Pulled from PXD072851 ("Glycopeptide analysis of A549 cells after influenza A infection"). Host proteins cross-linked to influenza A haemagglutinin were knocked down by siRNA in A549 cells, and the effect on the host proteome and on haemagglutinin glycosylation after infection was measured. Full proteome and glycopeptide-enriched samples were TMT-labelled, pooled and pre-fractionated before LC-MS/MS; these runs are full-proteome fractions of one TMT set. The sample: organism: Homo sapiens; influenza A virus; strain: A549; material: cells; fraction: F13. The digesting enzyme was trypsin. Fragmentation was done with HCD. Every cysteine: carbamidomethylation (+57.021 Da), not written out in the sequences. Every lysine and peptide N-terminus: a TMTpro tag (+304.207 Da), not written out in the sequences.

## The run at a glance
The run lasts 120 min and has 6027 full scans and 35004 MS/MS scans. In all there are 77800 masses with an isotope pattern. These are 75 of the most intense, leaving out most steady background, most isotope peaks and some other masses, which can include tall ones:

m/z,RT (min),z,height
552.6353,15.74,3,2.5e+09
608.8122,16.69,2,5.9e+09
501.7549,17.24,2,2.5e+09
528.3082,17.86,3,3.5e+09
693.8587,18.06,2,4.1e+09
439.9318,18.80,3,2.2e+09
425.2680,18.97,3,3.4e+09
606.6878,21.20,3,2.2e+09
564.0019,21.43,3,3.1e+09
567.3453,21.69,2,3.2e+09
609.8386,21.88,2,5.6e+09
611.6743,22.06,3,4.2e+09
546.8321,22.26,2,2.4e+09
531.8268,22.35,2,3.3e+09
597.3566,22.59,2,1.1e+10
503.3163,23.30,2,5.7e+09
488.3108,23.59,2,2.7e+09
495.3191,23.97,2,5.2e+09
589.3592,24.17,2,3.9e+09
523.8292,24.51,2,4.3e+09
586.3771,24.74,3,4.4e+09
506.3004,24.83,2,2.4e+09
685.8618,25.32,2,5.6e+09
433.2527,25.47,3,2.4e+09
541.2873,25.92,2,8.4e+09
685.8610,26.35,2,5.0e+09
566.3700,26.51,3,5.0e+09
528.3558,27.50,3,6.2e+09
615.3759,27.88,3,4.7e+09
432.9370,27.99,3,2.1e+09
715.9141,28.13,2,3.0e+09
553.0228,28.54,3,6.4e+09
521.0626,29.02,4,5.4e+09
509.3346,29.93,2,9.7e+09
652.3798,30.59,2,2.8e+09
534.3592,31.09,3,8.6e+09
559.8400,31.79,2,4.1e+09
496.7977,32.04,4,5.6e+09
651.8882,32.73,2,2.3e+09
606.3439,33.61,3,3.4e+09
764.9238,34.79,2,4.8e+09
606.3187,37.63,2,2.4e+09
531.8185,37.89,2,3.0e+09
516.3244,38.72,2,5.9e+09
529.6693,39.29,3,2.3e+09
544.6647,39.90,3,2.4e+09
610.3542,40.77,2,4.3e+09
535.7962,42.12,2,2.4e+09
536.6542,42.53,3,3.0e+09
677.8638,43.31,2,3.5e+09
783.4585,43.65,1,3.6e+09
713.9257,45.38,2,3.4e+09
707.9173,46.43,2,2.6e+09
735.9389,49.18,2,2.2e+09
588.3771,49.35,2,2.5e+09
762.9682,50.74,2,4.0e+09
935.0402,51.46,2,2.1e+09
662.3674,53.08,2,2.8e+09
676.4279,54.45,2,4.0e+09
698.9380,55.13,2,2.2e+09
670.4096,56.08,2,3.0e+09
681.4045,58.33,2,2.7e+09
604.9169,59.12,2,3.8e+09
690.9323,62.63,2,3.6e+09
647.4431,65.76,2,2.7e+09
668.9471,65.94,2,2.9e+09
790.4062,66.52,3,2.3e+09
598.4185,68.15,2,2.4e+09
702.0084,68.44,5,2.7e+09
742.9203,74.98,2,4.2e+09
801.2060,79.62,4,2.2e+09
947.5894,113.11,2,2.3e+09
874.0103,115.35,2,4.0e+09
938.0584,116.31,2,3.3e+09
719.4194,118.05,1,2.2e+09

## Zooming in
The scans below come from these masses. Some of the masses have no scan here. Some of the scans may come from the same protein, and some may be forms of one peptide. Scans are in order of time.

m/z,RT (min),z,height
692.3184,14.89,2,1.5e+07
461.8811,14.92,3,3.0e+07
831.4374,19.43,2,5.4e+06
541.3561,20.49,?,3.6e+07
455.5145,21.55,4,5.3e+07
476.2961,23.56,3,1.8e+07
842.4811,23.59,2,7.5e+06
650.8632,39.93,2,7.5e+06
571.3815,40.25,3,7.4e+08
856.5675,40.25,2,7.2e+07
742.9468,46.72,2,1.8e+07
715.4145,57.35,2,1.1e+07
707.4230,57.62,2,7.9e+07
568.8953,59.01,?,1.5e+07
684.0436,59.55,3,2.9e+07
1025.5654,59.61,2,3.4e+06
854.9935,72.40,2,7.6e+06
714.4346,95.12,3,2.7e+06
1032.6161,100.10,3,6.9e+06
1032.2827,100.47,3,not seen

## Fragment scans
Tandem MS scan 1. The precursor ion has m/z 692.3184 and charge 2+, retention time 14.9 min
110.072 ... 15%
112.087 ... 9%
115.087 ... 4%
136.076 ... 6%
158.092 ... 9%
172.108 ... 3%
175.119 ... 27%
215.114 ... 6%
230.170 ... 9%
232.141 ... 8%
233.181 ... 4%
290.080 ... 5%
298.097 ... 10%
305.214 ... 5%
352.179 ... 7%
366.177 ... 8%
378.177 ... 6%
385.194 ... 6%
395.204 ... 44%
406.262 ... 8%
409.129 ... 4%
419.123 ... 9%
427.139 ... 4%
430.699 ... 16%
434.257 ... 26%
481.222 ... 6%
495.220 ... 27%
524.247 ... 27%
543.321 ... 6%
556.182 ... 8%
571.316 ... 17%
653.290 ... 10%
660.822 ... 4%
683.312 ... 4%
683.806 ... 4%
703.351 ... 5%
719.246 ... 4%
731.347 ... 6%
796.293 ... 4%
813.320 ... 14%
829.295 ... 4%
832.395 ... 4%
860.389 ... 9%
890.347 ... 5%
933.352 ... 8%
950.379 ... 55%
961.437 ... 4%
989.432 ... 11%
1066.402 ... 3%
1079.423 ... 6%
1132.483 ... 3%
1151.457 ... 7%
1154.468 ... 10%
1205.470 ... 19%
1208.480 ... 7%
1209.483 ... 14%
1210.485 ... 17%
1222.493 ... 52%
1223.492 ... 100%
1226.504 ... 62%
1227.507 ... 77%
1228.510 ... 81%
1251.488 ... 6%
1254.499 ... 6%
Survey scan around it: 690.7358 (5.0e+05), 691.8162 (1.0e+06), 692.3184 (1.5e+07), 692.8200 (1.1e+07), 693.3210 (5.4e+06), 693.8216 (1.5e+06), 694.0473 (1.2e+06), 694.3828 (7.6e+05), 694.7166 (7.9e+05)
Peptide: EHCEEYGR
Conf.: secure, 99%
Peak assignments:
m/z 175.119: y1
m/z 232.141: y2
m/z 395.204: y3
m/z 524.247: y4
m/z 653.290: y5
m/z 813.320: y6
m/z 950.379: y7
m/z 434.257: b1
m/z 571.316: b2
m/z 731.347: b3
m/z 860.389: b4
m/z 430.699: b4++
m/z 989.432: b5
m/z 495.220: b5++
m/z 158.092: y1-NH3
m/z 215.114: y2-NH3
m/z 378.177: y3-NH3
m/z 796.293: y6-NH3
m/z 933.352: y7-NH3
m/z 406.262: a1
m/z 543.321: a2
m/z 703.351: a3
m/z 832.395: a4
m/z 961.437: a5
m/z 683.312: prec-H2O++
m/z 683.806: prec-NH3++
m/z 409.129: int HCE-H2O
m/z 419.123: int CEE
m/z 427.139: int HCE
m/z 556.182: int HCEE
m/z 110.072: Imm-H
m/z 112.087: Imm-R-NH3
m/z 136.076: Imm-Y
m/z 305.214: tag ion

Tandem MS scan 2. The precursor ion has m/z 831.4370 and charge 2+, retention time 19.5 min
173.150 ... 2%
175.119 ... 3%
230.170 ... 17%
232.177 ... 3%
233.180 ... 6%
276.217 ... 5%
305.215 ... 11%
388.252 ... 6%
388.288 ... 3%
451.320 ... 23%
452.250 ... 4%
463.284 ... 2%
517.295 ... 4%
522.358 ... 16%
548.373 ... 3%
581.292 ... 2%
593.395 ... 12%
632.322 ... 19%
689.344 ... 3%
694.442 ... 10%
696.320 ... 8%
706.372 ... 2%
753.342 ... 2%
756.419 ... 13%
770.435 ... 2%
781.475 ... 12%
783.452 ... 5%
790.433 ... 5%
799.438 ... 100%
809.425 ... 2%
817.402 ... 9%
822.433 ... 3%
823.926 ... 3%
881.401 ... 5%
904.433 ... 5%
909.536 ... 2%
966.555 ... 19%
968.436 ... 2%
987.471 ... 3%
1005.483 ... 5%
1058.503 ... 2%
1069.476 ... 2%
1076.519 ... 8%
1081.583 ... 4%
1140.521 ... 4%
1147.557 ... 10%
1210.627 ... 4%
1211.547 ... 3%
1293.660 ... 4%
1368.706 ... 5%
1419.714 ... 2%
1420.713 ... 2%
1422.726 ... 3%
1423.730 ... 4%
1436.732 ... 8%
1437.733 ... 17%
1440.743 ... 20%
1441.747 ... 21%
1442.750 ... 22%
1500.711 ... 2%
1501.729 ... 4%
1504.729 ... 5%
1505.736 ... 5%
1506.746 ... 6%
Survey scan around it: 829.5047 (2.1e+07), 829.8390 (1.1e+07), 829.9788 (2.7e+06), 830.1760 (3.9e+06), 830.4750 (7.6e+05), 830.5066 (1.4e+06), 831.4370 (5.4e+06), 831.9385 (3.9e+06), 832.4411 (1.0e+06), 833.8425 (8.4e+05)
Peptide: M(+15.99)EN(+0.98)GQSTAAK
Conf.: secure, 99%
Peak assignments:
m/z 451.320: y1
m/z 522.358: y2
m/z 593.395: y3
m/z 694.442: y4
m/z 781.475: y5
m/z 909.536: y6
m/z 966.555: y7
m/z 1081.583: y8
m/z 1210.627: y9
m/z 452.250: b1
m/z 581.292: b2
m/z 696.320: b3
m/z 753.342: b4
m/z 881.401: b5
m/z 968.436: b6
m/z 1069.476: b7
m/z 1140.521: b8
m/z 1211.547: b9
m/z 517.295: b2-CH4SO
m/z 632.322: b3-CH4SO
m/z 689.344: b4-CH4SO
m/z 817.402: b5-CH4SO
m/z 904.433: b6-CH4SO
m/z 1005.483: b7-CH4SO
m/z 1076.519: b8-CH4SO
m/z 1147.557: b9-CH4SO
m/z 799.438: prec-CH4SO++
m/z 822.433: prec-H2O++
m/z 305.215: tag ion

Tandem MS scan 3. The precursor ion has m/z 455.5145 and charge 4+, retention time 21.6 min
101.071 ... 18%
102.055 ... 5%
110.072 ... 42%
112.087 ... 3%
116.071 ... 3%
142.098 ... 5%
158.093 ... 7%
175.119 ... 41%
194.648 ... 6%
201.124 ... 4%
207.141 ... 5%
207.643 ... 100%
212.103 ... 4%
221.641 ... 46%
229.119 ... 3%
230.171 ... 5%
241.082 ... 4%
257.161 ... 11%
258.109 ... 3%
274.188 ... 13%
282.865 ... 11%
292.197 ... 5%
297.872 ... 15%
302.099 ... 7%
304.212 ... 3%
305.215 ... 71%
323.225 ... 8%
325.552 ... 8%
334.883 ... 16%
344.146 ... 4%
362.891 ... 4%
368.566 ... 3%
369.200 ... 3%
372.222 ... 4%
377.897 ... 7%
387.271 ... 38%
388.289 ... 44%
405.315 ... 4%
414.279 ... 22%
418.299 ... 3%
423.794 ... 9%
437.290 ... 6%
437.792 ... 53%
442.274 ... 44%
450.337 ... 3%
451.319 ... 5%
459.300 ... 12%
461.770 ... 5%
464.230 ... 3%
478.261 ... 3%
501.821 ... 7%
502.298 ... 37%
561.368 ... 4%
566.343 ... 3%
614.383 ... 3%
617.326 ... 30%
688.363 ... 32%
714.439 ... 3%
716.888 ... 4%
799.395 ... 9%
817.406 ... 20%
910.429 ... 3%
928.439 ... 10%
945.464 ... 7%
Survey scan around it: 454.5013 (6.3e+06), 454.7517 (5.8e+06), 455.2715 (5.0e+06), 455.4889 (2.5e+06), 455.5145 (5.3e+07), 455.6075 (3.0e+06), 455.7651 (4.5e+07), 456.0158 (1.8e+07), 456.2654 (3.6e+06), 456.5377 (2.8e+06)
Peptide: HKQEADDIVR
Conf.: secure, 99%
Peak assignments:
m/z 175.119: y1
m/z 274.188: y2
m/z 387.271: y3
m/z 502.298: y4
m/z 617.326: y5
m/z 688.363: y6
m/z 817.406: y7
m/z 945.464: y8
m/z 442.274: b1
m/z 221.641: b1++
m/z 437.792: b2++
m/z 292.197: b2+++
m/z 501.821: b3++
m/z 334.883: b3+++
m/z 566.343: b4++
m/z 377.897: b4+++
m/z 716.888: b7++
m/z 478.261: b7+++
m/z 158.093: y1-NH3
m/z 257.161: y2-NH3
m/z 799.395: y7-H2O
m/z 928.439: y8-NH3
m/z 464.230: y8-H2O++
m/z 414.279: a1
m/z 201.124: int DI-CO
m/z 229.119: int DI
m/z 258.109: int QE
m/z 302.099: int ADD
m/z 344.146: int DDI
m/z 561.368: int KQ
m/z 101.071: Imm-Q
m/z 102.055: Imm-E
m/z 110.072: Imm-H
m/z 112.087: Imm-R-NH3
m/z 305.215: tag ion

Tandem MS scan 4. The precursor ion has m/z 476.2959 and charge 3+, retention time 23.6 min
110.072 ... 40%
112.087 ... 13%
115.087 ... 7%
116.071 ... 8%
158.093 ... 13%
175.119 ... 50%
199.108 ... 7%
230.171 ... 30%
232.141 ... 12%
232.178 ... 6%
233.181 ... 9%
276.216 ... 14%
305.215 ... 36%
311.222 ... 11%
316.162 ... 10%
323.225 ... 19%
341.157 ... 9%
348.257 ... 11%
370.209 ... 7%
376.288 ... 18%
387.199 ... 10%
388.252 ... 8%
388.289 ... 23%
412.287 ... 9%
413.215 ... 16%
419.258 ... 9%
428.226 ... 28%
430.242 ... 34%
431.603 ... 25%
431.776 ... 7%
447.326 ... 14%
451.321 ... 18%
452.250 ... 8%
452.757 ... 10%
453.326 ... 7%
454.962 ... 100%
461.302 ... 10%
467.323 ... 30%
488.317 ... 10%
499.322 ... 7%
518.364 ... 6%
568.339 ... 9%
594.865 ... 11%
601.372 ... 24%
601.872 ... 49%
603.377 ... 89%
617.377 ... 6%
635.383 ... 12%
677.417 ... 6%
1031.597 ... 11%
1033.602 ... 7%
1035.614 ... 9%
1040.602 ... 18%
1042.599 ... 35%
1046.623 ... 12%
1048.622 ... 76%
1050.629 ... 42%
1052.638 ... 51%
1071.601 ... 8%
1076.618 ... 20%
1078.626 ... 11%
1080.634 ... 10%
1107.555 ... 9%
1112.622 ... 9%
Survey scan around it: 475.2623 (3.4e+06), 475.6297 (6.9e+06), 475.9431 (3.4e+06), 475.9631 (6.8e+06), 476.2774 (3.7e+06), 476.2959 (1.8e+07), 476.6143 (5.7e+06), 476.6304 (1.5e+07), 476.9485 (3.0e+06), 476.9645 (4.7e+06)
Peptide: M(+15.99)LKPTGR
Conf.: probable, 90%
Peak assignments:
m/z 175.119: y1
m/z 232.141: y2
m/z 430.242: y4
m/z 431.776: y5++
m/z 488.317: y6++
m/z 452.250: b1
m/z 499.322: b3++
m/z 158.093: y1-NH3
m/z 316.162: y3-NH3
m/z 413.215: y4-NH3
m/z 454.962: prec-CH4SO+++
m/z 112.087: Imm-R-NH3
m/z 305.215: tag ion

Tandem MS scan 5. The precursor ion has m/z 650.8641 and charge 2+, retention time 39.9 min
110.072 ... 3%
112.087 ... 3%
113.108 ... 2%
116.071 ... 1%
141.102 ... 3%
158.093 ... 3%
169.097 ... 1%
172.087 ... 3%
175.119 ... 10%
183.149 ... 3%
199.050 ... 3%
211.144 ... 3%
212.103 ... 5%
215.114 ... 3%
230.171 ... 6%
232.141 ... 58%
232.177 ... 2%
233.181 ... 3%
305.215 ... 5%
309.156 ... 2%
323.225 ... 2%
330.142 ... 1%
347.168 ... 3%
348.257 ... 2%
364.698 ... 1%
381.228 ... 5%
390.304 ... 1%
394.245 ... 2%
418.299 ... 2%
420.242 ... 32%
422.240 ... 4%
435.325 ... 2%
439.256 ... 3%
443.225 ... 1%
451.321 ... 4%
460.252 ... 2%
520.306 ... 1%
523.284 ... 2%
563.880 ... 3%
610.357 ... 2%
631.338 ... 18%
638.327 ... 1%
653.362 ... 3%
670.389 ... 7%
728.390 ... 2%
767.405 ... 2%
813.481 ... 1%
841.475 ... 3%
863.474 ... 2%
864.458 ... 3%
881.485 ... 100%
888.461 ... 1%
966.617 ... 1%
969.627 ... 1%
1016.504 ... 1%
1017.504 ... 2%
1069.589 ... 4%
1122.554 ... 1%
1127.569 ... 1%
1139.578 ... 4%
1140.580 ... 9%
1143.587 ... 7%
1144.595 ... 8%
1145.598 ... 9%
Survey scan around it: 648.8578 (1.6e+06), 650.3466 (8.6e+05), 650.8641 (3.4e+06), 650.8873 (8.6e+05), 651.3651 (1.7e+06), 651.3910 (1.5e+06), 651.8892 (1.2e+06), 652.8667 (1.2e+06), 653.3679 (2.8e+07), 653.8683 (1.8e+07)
Peptide: DPNPIIDGR
Conf.: secure, 99%
Peak assignments:
m/z 175.119: y1
m/z 232.141: y2
m/z 347.168: y3
m/z 460.252: y4
m/z 670.389: y6
m/z 881.485: y8
m/z 420.242: b1
m/z 631.338: b3
m/z 728.390: b4
m/z 841.475: b5
m/z 1069.589: b7
m/z 158.093: y1-NH3
m/z 215.114: y2-NH3
m/z 330.142: y3-NH3
m/z 443.225: y4-NH3
m/z 653.362: y6-NH3
m/z 767.405: y7-NH3
m/z 863.474: y8-H2O
m/z 864.458: y8-NH3
m/z 813.481: a5
m/z 183.149: int PI-CO
m/z 211.144: int PI
m/z 212.103: int PN
m/z 309.156: int PNP
m/z 422.240: int PNPI
m/z 439.256: int PIID
m/z 112.087: Imm-R-NH3
m/z 305.215: tag ion

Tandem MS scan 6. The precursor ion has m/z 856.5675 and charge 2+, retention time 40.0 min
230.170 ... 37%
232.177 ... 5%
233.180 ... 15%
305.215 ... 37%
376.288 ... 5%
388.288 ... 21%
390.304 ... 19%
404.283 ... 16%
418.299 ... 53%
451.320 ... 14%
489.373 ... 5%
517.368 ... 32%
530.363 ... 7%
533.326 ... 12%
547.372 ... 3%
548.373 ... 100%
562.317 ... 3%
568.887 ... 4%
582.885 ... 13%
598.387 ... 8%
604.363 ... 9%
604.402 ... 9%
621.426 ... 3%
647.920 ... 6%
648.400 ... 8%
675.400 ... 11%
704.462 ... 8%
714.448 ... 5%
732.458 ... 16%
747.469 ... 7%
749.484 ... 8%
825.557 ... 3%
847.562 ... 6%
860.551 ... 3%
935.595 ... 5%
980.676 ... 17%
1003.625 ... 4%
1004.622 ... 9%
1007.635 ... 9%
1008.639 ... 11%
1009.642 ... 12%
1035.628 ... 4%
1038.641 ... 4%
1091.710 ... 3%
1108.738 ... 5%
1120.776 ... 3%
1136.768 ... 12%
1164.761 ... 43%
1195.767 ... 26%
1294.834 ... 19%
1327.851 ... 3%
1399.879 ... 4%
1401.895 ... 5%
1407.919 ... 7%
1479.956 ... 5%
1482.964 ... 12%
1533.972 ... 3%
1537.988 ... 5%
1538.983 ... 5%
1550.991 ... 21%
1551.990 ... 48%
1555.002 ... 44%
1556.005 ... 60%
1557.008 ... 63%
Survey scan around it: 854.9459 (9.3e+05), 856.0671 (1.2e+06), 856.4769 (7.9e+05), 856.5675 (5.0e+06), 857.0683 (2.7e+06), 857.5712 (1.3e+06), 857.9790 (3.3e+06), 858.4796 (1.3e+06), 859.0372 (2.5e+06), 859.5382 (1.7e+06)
Peptide: LVSQKPK
Conf.: secure, 99%
Peak assignments:
m/z 451.320: y1
m/z 548.373: y2
m/z 980.676: y3
m/z 1108.738: y4
m/z 1195.767: y5
m/z 598.387: y5++
m/z 1294.834: y6
m/z 647.920: y6++
m/z 418.299: b1
m/z 517.368: b2
m/z 604.402: b3
m/z 732.458: b4
m/z 1164.761: b5
m/z 582.885: b5++
m/z 530.363: y2-H2O
m/z 1091.710: y4-NH3
m/z 714.448: b4-H2O
m/z 390.304: a1
m/z 489.373: a2
m/z 704.462: a4
m/z 1136.768: a5
m/z 847.562: prec-H2O++
m/z 648.400: int SQK
m/z 747.469: int VSQK
m/z 305.215: tag ion

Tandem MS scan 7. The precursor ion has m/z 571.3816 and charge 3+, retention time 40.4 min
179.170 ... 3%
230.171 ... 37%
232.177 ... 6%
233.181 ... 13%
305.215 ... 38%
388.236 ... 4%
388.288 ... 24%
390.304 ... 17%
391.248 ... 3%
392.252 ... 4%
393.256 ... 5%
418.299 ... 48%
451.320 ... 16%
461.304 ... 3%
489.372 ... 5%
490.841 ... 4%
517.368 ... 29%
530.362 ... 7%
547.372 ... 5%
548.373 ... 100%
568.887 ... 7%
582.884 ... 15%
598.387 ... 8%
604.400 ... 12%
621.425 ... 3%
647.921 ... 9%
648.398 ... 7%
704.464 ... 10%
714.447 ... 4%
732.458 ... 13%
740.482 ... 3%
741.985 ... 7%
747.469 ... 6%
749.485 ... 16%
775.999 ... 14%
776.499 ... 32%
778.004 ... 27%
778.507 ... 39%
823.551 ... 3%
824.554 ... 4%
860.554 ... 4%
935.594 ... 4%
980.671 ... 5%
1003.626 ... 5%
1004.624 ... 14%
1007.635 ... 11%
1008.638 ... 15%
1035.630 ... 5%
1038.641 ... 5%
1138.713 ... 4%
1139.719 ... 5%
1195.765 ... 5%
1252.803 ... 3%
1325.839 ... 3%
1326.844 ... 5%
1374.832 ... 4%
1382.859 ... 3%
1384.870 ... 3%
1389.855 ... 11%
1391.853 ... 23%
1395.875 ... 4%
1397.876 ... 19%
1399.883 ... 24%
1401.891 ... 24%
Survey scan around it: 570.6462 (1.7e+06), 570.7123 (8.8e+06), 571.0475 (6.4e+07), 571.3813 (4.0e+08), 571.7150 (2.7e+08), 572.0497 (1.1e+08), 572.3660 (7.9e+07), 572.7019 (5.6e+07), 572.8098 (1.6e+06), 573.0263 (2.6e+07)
The same neutral mass as scan 6, at another charge and at about the same time. The peaks in common include that scan's b4, b5++, y1, y2, y3, y5, y5++ and y6++.
Peptide: LVSQKPK
Conf.: secure, 99%
Peak assignments:
m/z 451.320: y1
m/z 548.373: y2
m/z 980.671: y3
m/z 490.841: y3++
m/z 1195.765: y5
m/z 598.387: y5++
m/z 647.921: y6++
m/z 418.299: b1
m/z 517.368: b2
m/z 604.400: b3
m/z 732.458: b4
m/z 582.884: b5++
m/z 530.362: y2-H2O
m/z 714.447: b4-H2O
m/z 390.304: a1
m/z 489.372: a2
m/z 704.464: a4
m/z 648.398: int SQK
m/z 747.469: int VSQK
m/z 305.215: tag ion

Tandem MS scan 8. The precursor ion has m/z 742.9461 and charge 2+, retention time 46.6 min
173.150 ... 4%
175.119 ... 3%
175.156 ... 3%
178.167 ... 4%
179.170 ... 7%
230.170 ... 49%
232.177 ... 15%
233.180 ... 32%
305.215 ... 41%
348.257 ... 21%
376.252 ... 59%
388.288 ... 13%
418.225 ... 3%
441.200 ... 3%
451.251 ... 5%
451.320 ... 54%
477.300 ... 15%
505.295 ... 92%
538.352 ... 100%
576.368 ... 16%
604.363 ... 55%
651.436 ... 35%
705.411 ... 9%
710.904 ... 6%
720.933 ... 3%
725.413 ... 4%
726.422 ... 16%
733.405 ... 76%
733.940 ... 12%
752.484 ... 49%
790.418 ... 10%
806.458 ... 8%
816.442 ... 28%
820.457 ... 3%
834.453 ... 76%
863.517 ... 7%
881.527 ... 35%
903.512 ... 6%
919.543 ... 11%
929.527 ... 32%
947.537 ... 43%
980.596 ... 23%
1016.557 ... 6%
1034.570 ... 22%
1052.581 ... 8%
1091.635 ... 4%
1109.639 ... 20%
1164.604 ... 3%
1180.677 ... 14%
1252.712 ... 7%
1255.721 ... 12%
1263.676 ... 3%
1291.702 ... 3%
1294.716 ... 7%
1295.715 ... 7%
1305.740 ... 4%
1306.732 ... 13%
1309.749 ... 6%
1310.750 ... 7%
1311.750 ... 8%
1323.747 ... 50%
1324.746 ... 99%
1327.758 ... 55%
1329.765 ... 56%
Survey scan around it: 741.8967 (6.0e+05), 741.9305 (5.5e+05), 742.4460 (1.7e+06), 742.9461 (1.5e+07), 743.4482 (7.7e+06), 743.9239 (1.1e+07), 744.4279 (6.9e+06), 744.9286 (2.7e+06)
Peptide: AEVETISK
Conf.: secure, 99%
Peak assignments:
m/z 451.320: y1
m/z 538.352: y2
m/z 651.436: y3
m/z 752.484: y4
m/z 881.527: y5
m/z 980.596: y6
m/z 1109.639: y7
m/z 376.252: b1
m/z 505.295: b2
m/z 604.363: b3
m/z 733.405: b4
m/z 834.453: b5
m/z 947.537: b6
m/z 1034.570: b7
m/z 863.517: y5-H2O
m/z 1091.635: y7-H2O
m/z 816.442: b5-H2O
m/z 929.527: b6-H2O
m/z 1016.557: b7-H2O
m/z 348.257: a1
m/z 477.300: a2
m/z 576.368: a3
m/z 705.411: a4
m/z 806.458: a5
m/z 919.543: a6
m/z 733.940: prec-H2O++
m/z 305.215: tag ion

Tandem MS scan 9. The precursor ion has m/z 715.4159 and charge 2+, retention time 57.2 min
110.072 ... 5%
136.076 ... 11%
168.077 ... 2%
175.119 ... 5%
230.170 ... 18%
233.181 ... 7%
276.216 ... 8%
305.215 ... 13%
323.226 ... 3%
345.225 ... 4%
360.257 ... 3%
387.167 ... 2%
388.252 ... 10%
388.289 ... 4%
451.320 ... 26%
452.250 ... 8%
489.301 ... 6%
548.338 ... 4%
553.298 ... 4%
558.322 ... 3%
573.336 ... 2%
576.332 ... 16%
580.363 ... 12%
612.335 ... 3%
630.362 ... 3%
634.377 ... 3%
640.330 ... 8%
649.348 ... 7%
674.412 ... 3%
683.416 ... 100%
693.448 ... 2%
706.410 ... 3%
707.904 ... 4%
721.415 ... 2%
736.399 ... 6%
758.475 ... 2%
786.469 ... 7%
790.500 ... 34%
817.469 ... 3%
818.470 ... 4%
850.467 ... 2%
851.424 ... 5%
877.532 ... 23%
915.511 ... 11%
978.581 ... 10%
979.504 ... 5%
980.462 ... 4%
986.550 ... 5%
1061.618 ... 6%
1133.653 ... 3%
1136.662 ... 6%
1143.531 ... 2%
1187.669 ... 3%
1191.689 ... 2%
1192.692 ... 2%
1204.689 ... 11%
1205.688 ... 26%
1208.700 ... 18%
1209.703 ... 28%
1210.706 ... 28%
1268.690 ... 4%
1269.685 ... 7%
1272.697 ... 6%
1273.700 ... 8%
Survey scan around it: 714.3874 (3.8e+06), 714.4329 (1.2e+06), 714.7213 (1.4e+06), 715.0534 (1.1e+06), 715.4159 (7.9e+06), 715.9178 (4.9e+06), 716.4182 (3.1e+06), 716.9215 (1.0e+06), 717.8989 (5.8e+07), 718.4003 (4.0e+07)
Peptide: M(+15.99)TSPLEK
Conf.: secure, 99%
Peak assignments:
m/z 451.320: y1
m/z 580.363: y2
m/z 693.448: y3
m/z 790.500: y4
m/z 877.532: y5
m/z 978.581: y6
m/z 452.250: b1
m/z 553.298: b2
m/z 640.330: b3
m/z 850.467: b5
m/z 979.504: b6
m/z 489.301: b2-CH4SO
m/z 576.332: b3-CH4SO
m/z 786.469: b5-CH4SO
m/z 915.511: b6-CH4SO
m/z 612.335: a3
m/z 683.416: prec-CH4SO++
m/z 706.410: prec-H2O++
m/z 305.215: tag ion

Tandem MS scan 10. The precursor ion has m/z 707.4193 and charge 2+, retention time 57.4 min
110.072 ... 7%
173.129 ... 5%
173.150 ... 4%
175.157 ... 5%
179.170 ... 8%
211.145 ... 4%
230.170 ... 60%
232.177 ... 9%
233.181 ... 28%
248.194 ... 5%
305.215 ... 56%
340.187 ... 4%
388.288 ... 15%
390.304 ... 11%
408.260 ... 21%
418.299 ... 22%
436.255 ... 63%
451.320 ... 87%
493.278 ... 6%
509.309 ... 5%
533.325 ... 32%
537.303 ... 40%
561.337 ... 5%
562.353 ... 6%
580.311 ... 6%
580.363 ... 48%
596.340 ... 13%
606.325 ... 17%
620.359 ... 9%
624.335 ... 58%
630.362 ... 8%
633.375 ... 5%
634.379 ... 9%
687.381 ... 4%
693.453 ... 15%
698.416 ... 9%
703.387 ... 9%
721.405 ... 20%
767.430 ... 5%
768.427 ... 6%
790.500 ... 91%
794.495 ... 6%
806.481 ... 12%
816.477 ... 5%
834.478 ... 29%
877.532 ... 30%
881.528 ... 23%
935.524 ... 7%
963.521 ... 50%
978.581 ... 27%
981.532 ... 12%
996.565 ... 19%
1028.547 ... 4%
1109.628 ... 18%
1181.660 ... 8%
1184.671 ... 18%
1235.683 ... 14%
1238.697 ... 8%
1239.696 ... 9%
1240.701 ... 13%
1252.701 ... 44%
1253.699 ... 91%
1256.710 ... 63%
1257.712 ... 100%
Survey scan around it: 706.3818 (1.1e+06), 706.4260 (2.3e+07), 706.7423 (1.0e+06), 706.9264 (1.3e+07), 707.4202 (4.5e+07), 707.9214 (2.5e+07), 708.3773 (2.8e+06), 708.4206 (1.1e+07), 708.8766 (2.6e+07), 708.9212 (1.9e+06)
Compared with scan 9, this peptide measures about 15.99 Da lighter. The peaks in common include scan 9's y1, y2, y3, y4, y5 and y6. Moved by the same mass: that scan's b1 to 436.255, b2 to 537.303, b3 to 624.335, b5 to 834.478, b6 to 963.521.
Peptide: MTSPLEK
Conf.: secure, 99%
Peak assignments:
m/z 451.320: y1
m/z 580.363: y2
m/z 693.453: y3
m/z 790.500: y4
m/z 877.532: y5
m/z 978.581: y6
m/z 436.255: b1
m/z 537.303: b2
m/z 624.335: b3
m/z 834.478: b5
m/z 963.521: b6
m/z 562.353: y2-H2O
m/z 606.325: b3-H2O
m/z 408.260: a1
m/z 509.309: a2
m/z 596.340: a3
m/z 806.481: a5
m/z 935.524: a6
m/z 698.416: prec-H2O++
m/z 211.145: int PL
m/z 340.187: int PLE
m/z 305.215: tag ion

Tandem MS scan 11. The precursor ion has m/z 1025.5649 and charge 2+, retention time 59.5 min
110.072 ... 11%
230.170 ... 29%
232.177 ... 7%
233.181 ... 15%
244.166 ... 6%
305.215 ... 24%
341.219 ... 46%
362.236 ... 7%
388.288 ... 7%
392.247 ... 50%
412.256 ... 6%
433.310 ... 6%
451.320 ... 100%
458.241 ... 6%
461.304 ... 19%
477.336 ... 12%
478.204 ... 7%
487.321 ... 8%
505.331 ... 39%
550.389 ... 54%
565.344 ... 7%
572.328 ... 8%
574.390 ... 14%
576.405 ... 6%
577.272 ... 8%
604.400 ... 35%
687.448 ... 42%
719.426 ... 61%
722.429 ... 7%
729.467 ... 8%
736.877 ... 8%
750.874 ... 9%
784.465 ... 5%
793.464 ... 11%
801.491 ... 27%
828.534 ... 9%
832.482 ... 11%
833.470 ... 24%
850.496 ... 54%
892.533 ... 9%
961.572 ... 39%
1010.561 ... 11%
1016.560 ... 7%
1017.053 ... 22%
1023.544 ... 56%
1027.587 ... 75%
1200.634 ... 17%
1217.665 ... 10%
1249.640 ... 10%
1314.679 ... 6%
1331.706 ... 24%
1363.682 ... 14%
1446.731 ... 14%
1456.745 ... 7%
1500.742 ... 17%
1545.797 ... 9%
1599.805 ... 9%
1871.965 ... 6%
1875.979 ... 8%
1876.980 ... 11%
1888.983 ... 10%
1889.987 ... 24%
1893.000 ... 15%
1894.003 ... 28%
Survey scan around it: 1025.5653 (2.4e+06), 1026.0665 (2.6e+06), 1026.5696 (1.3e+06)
Peptide: SIVDNW(+3.99)PENHVK
Conf.: probable, 90%
Peak assignments:
m/z 451.320: y1
m/z 550.389: y2
m/z 687.448: y3
m/z 801.491: y4
m/z 1027.587: y6
m/z 1217.665: y7
m/z 1331.706: y8
m/z 1446.731: y9
m/z 1545.797: y10
m/z 392.247: b1
m/z 505.331: b2
m/z 604.400: b3
m/z 719.426: b4
m/z 833.470: b5
m/z 1023.544: b6
m/z 1249.640: b8
m/z 1363.682: b9
m/z 1500.742: b10
m/z 750.874: b10++
m/z 1599.805: b11
m/z 433.310: y1-H2O
m/z 784.465: y4-NH3
m/z 1010.561: y6-NH3
m/z 1200.634: y7-NH3
m/z 1314.679: y8-NH3
m/z 487.321: b2-H2O
m/z 477.336: a2
m/z 576.405: a3
m/z 1016.560: prec-H2O++
m/z 1017.053: prec-NH3++
m/z 478.204: int PENH
m/z 577.272: int PENHV
m/z 110.072: Imm-H
m/z 305.215: tag ion

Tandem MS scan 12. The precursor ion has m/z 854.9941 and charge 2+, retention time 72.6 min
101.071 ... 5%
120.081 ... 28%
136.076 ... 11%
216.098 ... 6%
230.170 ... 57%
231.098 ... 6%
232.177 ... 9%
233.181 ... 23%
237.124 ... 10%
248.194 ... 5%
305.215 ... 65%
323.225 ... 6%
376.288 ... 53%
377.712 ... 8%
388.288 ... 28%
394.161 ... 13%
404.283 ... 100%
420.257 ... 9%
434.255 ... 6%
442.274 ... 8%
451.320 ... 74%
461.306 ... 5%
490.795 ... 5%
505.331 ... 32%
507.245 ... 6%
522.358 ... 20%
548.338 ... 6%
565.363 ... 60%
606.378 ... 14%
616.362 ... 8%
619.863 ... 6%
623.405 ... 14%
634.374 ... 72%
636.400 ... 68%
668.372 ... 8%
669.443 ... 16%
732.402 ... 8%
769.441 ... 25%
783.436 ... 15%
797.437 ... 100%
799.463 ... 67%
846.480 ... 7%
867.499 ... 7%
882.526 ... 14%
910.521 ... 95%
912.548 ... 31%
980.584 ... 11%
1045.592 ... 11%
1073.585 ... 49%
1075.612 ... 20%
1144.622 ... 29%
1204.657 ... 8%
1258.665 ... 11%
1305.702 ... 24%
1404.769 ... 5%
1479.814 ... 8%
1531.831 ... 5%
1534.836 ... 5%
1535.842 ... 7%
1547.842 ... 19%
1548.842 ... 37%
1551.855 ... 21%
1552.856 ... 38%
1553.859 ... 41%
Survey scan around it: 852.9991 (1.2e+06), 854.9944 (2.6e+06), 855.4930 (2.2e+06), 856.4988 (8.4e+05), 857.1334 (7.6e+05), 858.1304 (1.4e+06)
Peptide: VTEYLYANK
Conf.: secure, 99%
Peak assignments:
m/z 451.320: y1
m/z 565.363: y2
m/z 636.400: y3
m/z 799.463: y4
m/z 912.548: y5
m/z 1075.612: y6
m/z 1204.657: y7
m/z 1305.702: y8
m/z 404.283: b1
m/z 505.331: b2
m/z 634.374: b3
m/z 797.437: b4
m/z 910.521: b5
m/z 1073.585: b6
m/z 1144.622: b7
m/z 1258.665: b8
m/z 548.338: y2-NH3
m/z 616.362: b3-H2O
m/z 376.288: a1
m/z 606.378: a3
m/z 769.441: a4
m/z 882.526: a5
m/z 1045.592: a6
m/z 846.480: prec-NH3++
m/z 231.098: int TE
m/z 394.161: int TEY
m/z 507.245: int TEYL
m/z 136.076: Imm-Y
m/z 305.215: tag ion

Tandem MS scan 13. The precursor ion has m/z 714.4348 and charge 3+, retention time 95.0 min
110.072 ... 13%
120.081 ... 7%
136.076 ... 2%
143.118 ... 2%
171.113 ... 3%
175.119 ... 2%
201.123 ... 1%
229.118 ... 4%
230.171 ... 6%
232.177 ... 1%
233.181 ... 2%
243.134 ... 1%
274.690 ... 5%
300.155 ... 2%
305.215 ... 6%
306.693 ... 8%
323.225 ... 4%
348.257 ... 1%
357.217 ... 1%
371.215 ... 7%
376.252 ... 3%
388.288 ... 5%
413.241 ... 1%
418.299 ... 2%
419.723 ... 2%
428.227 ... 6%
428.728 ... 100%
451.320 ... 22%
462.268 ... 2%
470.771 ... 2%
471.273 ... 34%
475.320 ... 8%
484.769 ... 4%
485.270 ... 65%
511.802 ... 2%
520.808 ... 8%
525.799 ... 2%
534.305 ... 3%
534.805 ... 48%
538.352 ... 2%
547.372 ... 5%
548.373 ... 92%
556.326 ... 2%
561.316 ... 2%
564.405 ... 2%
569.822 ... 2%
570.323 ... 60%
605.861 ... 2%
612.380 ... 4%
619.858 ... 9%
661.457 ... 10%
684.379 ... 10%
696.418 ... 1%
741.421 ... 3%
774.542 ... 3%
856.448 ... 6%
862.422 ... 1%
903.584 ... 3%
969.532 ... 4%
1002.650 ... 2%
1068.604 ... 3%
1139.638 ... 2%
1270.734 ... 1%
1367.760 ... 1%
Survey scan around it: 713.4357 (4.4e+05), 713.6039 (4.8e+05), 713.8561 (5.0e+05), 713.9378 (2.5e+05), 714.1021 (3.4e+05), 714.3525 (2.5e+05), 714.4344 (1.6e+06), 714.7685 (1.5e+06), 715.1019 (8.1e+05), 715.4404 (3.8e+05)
Peptide: AVHEDIVAVELLPK
Conf.: secure, 99%
Peak assignments:
m/z 451.320: y1
m/z 548.373: y2
m/z 274.690: y2++
m/z 661.457: y3
m/z 774.542: y4
m/z 903.584: y5
m/z 1002.650: y6
m/z 556.326: y12+++
m/z 376.252: b1
m/z 475.320: b2
m/z 612.380: b3
m/z 306.693: b3++
m/z 741.421: b4
m/z 371.215: b4++
m/z 856.448: b5
m/z 428.728: b5++
m/z 969.532: b6
m/z 485.270: b6++
m/z 1068.604: b7
m/z 534.805: b7++
m/z 1139.638: b8
m/z 570.323: b8++
m/z 619.858: b9++
m/z 1367.760: b10
m/z 684.379: b10++
m/z 419.723: b5-H2O++
m/z 525.799: b7-H2O++
m/z 561.316: b8-H2O++
m/z 348.257: a1
m/z 143.118: int VA-CO
m/z 171.113: int VA
m/z 201.123: int DI-CO
m/z 229.118: int DI
m/z 243.134: int EL
m/z 300.155: int AVE
m/z 413.241: int AVEL
m/z 110.072: Imm-H
m/z 305.215: tag ion

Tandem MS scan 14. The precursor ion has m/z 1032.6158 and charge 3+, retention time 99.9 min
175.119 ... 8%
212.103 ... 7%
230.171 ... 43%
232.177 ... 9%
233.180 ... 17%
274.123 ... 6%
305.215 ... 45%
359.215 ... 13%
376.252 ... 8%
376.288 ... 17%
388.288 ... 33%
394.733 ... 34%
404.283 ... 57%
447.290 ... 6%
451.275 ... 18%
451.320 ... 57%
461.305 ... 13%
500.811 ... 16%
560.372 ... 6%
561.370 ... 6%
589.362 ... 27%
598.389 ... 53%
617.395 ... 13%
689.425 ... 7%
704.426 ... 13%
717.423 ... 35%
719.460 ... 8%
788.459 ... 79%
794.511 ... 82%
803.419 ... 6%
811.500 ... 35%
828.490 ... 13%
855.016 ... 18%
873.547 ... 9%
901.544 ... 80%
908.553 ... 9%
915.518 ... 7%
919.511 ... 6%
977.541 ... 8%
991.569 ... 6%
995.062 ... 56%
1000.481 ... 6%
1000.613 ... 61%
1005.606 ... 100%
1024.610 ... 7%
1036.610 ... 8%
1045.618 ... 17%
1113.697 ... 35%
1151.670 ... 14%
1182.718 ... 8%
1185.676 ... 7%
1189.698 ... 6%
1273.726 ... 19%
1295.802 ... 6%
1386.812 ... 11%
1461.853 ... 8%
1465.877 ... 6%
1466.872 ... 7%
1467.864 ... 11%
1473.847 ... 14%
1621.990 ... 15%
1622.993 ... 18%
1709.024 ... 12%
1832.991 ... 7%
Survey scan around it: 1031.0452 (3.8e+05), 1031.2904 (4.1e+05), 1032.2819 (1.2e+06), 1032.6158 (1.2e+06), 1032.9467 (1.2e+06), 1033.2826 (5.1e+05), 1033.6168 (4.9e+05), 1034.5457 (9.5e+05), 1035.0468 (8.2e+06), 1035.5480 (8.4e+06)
Peptide: VGQQAIVLCISPSKPNPVFK with an M+1 precursor
Conf.: secure, 99%
Peak assignments:
m/z 451.320: y1
m/z 598.389: y2
m/z 794.511: y4
m/z 908.553: y5
m/z 1005.606: y6
m/z 719.460: y7++
m/z 1621.990: y9
m/z 811.500: y9++
m/z 1709.024: y10
m/z 855.016: y10++
m/z 991.569: y12++
m/z 404.283: b1
m/z 461.305: b2
m/z 589.362: b3
m/z 717.423: b4
m/z 788.459: b5
m/z 901.544: b6
m/z 1000.613: b7
m/z 1113.697: b8
m/z 1273.726: b9
m/z 1386.812: b10
m/z 1473.847: b11
m/z 1045.618: b14++
m/z 1036.610: b14-H2O++
m/z 376.288: a1
m/z 561.370: a3
m/z 689.425: a4
m/z 873.547: a6
m/z 212.103: int PN
m/z 274.123: int LC
m/z 617.395: int PSK
m/z 704.426: int SPSK
m/z 828.490: int PSKPN
m/z 305.215: tag ion
m/z 1622.993: y9 iso1

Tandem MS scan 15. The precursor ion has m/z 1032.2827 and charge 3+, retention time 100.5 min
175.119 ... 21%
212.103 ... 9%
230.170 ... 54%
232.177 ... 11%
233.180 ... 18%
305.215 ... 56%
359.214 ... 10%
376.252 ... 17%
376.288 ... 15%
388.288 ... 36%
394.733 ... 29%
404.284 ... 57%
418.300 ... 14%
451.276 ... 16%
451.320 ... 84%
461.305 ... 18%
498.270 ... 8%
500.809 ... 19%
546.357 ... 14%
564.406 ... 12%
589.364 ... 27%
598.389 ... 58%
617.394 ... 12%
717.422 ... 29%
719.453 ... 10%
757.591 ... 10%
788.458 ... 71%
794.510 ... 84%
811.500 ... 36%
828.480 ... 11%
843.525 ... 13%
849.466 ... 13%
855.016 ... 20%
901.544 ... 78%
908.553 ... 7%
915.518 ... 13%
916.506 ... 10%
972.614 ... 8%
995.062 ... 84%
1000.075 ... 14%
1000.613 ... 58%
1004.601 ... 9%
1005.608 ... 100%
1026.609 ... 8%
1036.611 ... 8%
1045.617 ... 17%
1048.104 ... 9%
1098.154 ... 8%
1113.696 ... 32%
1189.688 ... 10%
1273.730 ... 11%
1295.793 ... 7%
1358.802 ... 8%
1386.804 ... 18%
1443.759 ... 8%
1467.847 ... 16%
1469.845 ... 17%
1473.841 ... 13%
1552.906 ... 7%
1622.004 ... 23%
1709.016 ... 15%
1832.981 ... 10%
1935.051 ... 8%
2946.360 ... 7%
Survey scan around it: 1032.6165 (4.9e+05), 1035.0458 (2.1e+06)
Peptide: VGQQAIVLCISPSKPNPVFK
Conf.: secure, 99%
Peak assignments:
m/z 451.320: y1
m/z 598.389: y2
m/z 794.510: y4
m/z 908.553: y5
m/z 1005.608: y6
m/z 719.453: y7++
m/z 1622.004: y9
m/z 811.500: y9++
m/z 1709.016: y10
m/z 855.016: y10++
m/z 404.284: b1
m/z 461.305: b2
m/z 589.364: b3
m/z 717.422: b4
m/z 788.458: b5
m/z 901.544: b6
m/z 1000.613: b7
m/z 1113.696: b8
m/z 1273.730: b9
m/z 1386.804: b10
m/z 1473.841: b11
m/z 1045.617: b14++
m/z 1036.611: b14-H2O++
m/z 376.288: a1
m/z 972.614: a7
m/z 1026.609: prec-NH3+++
m/z 212.103: int PN
m/z 617.394: int PSK
m/z 305.215: tag ion

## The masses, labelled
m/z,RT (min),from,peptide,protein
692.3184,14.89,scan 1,EHCEEYGR,RTCB
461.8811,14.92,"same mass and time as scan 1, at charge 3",EHCEEYGR,RTCB
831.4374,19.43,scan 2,M(+15.99)EN(+0.98)GQSTAAK,PUF60
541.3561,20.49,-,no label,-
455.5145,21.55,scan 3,HKQEADDIVR,LAMC1
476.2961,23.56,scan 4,M(+15.99)LKPTGR,DIS3
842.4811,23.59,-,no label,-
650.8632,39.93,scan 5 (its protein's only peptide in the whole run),DPNPIIDGR,RBM24 (or a close relative) (rests on one peptide)
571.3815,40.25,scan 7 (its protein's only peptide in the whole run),LVSQKPK,PRKCSH (rests on one peptide)
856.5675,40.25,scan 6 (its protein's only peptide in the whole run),LVSQKPK,PRKCSH (rests on one peptide)
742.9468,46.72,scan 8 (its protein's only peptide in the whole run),AEVETISK,GSDMD (rests on one peptide)
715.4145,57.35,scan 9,M(+15.99)TSPLEK,ME2
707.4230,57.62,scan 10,MTSPLEK,ME2
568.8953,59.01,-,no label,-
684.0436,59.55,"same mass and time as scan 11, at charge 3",SIVDNW(+3.99)PENHVK,ME2
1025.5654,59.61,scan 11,SIVDNW(+3.99)PENHVK,ME2
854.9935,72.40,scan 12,VTEYLYANK,ME2
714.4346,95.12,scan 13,AVHEDIVAVELLPK,DIS3
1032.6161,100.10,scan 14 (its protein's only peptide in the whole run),VGQQAIVLCISPSKPNPVFK with an M+1 precursor,NRF1 (rests on one peptide)
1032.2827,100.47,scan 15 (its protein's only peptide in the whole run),VGQQAIVLCISPSKPNPVFK,NRF1 (rests on one peptide)

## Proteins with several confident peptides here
- Scans 4 and 13: 2 peptides of Exosome complex exonuclease RRP44 (DIS3, Q9Y2L1). These scans cover residues 286-299 and 338-344 of its 958 residues.
- Scans 9, 10, 11 and 12: 3 peptides of NAD-dependent malic enzyme, mitochondrial (ME2, P23368). These scans cover residues 75-81, 145-156 and 530-538 of its 584 residues.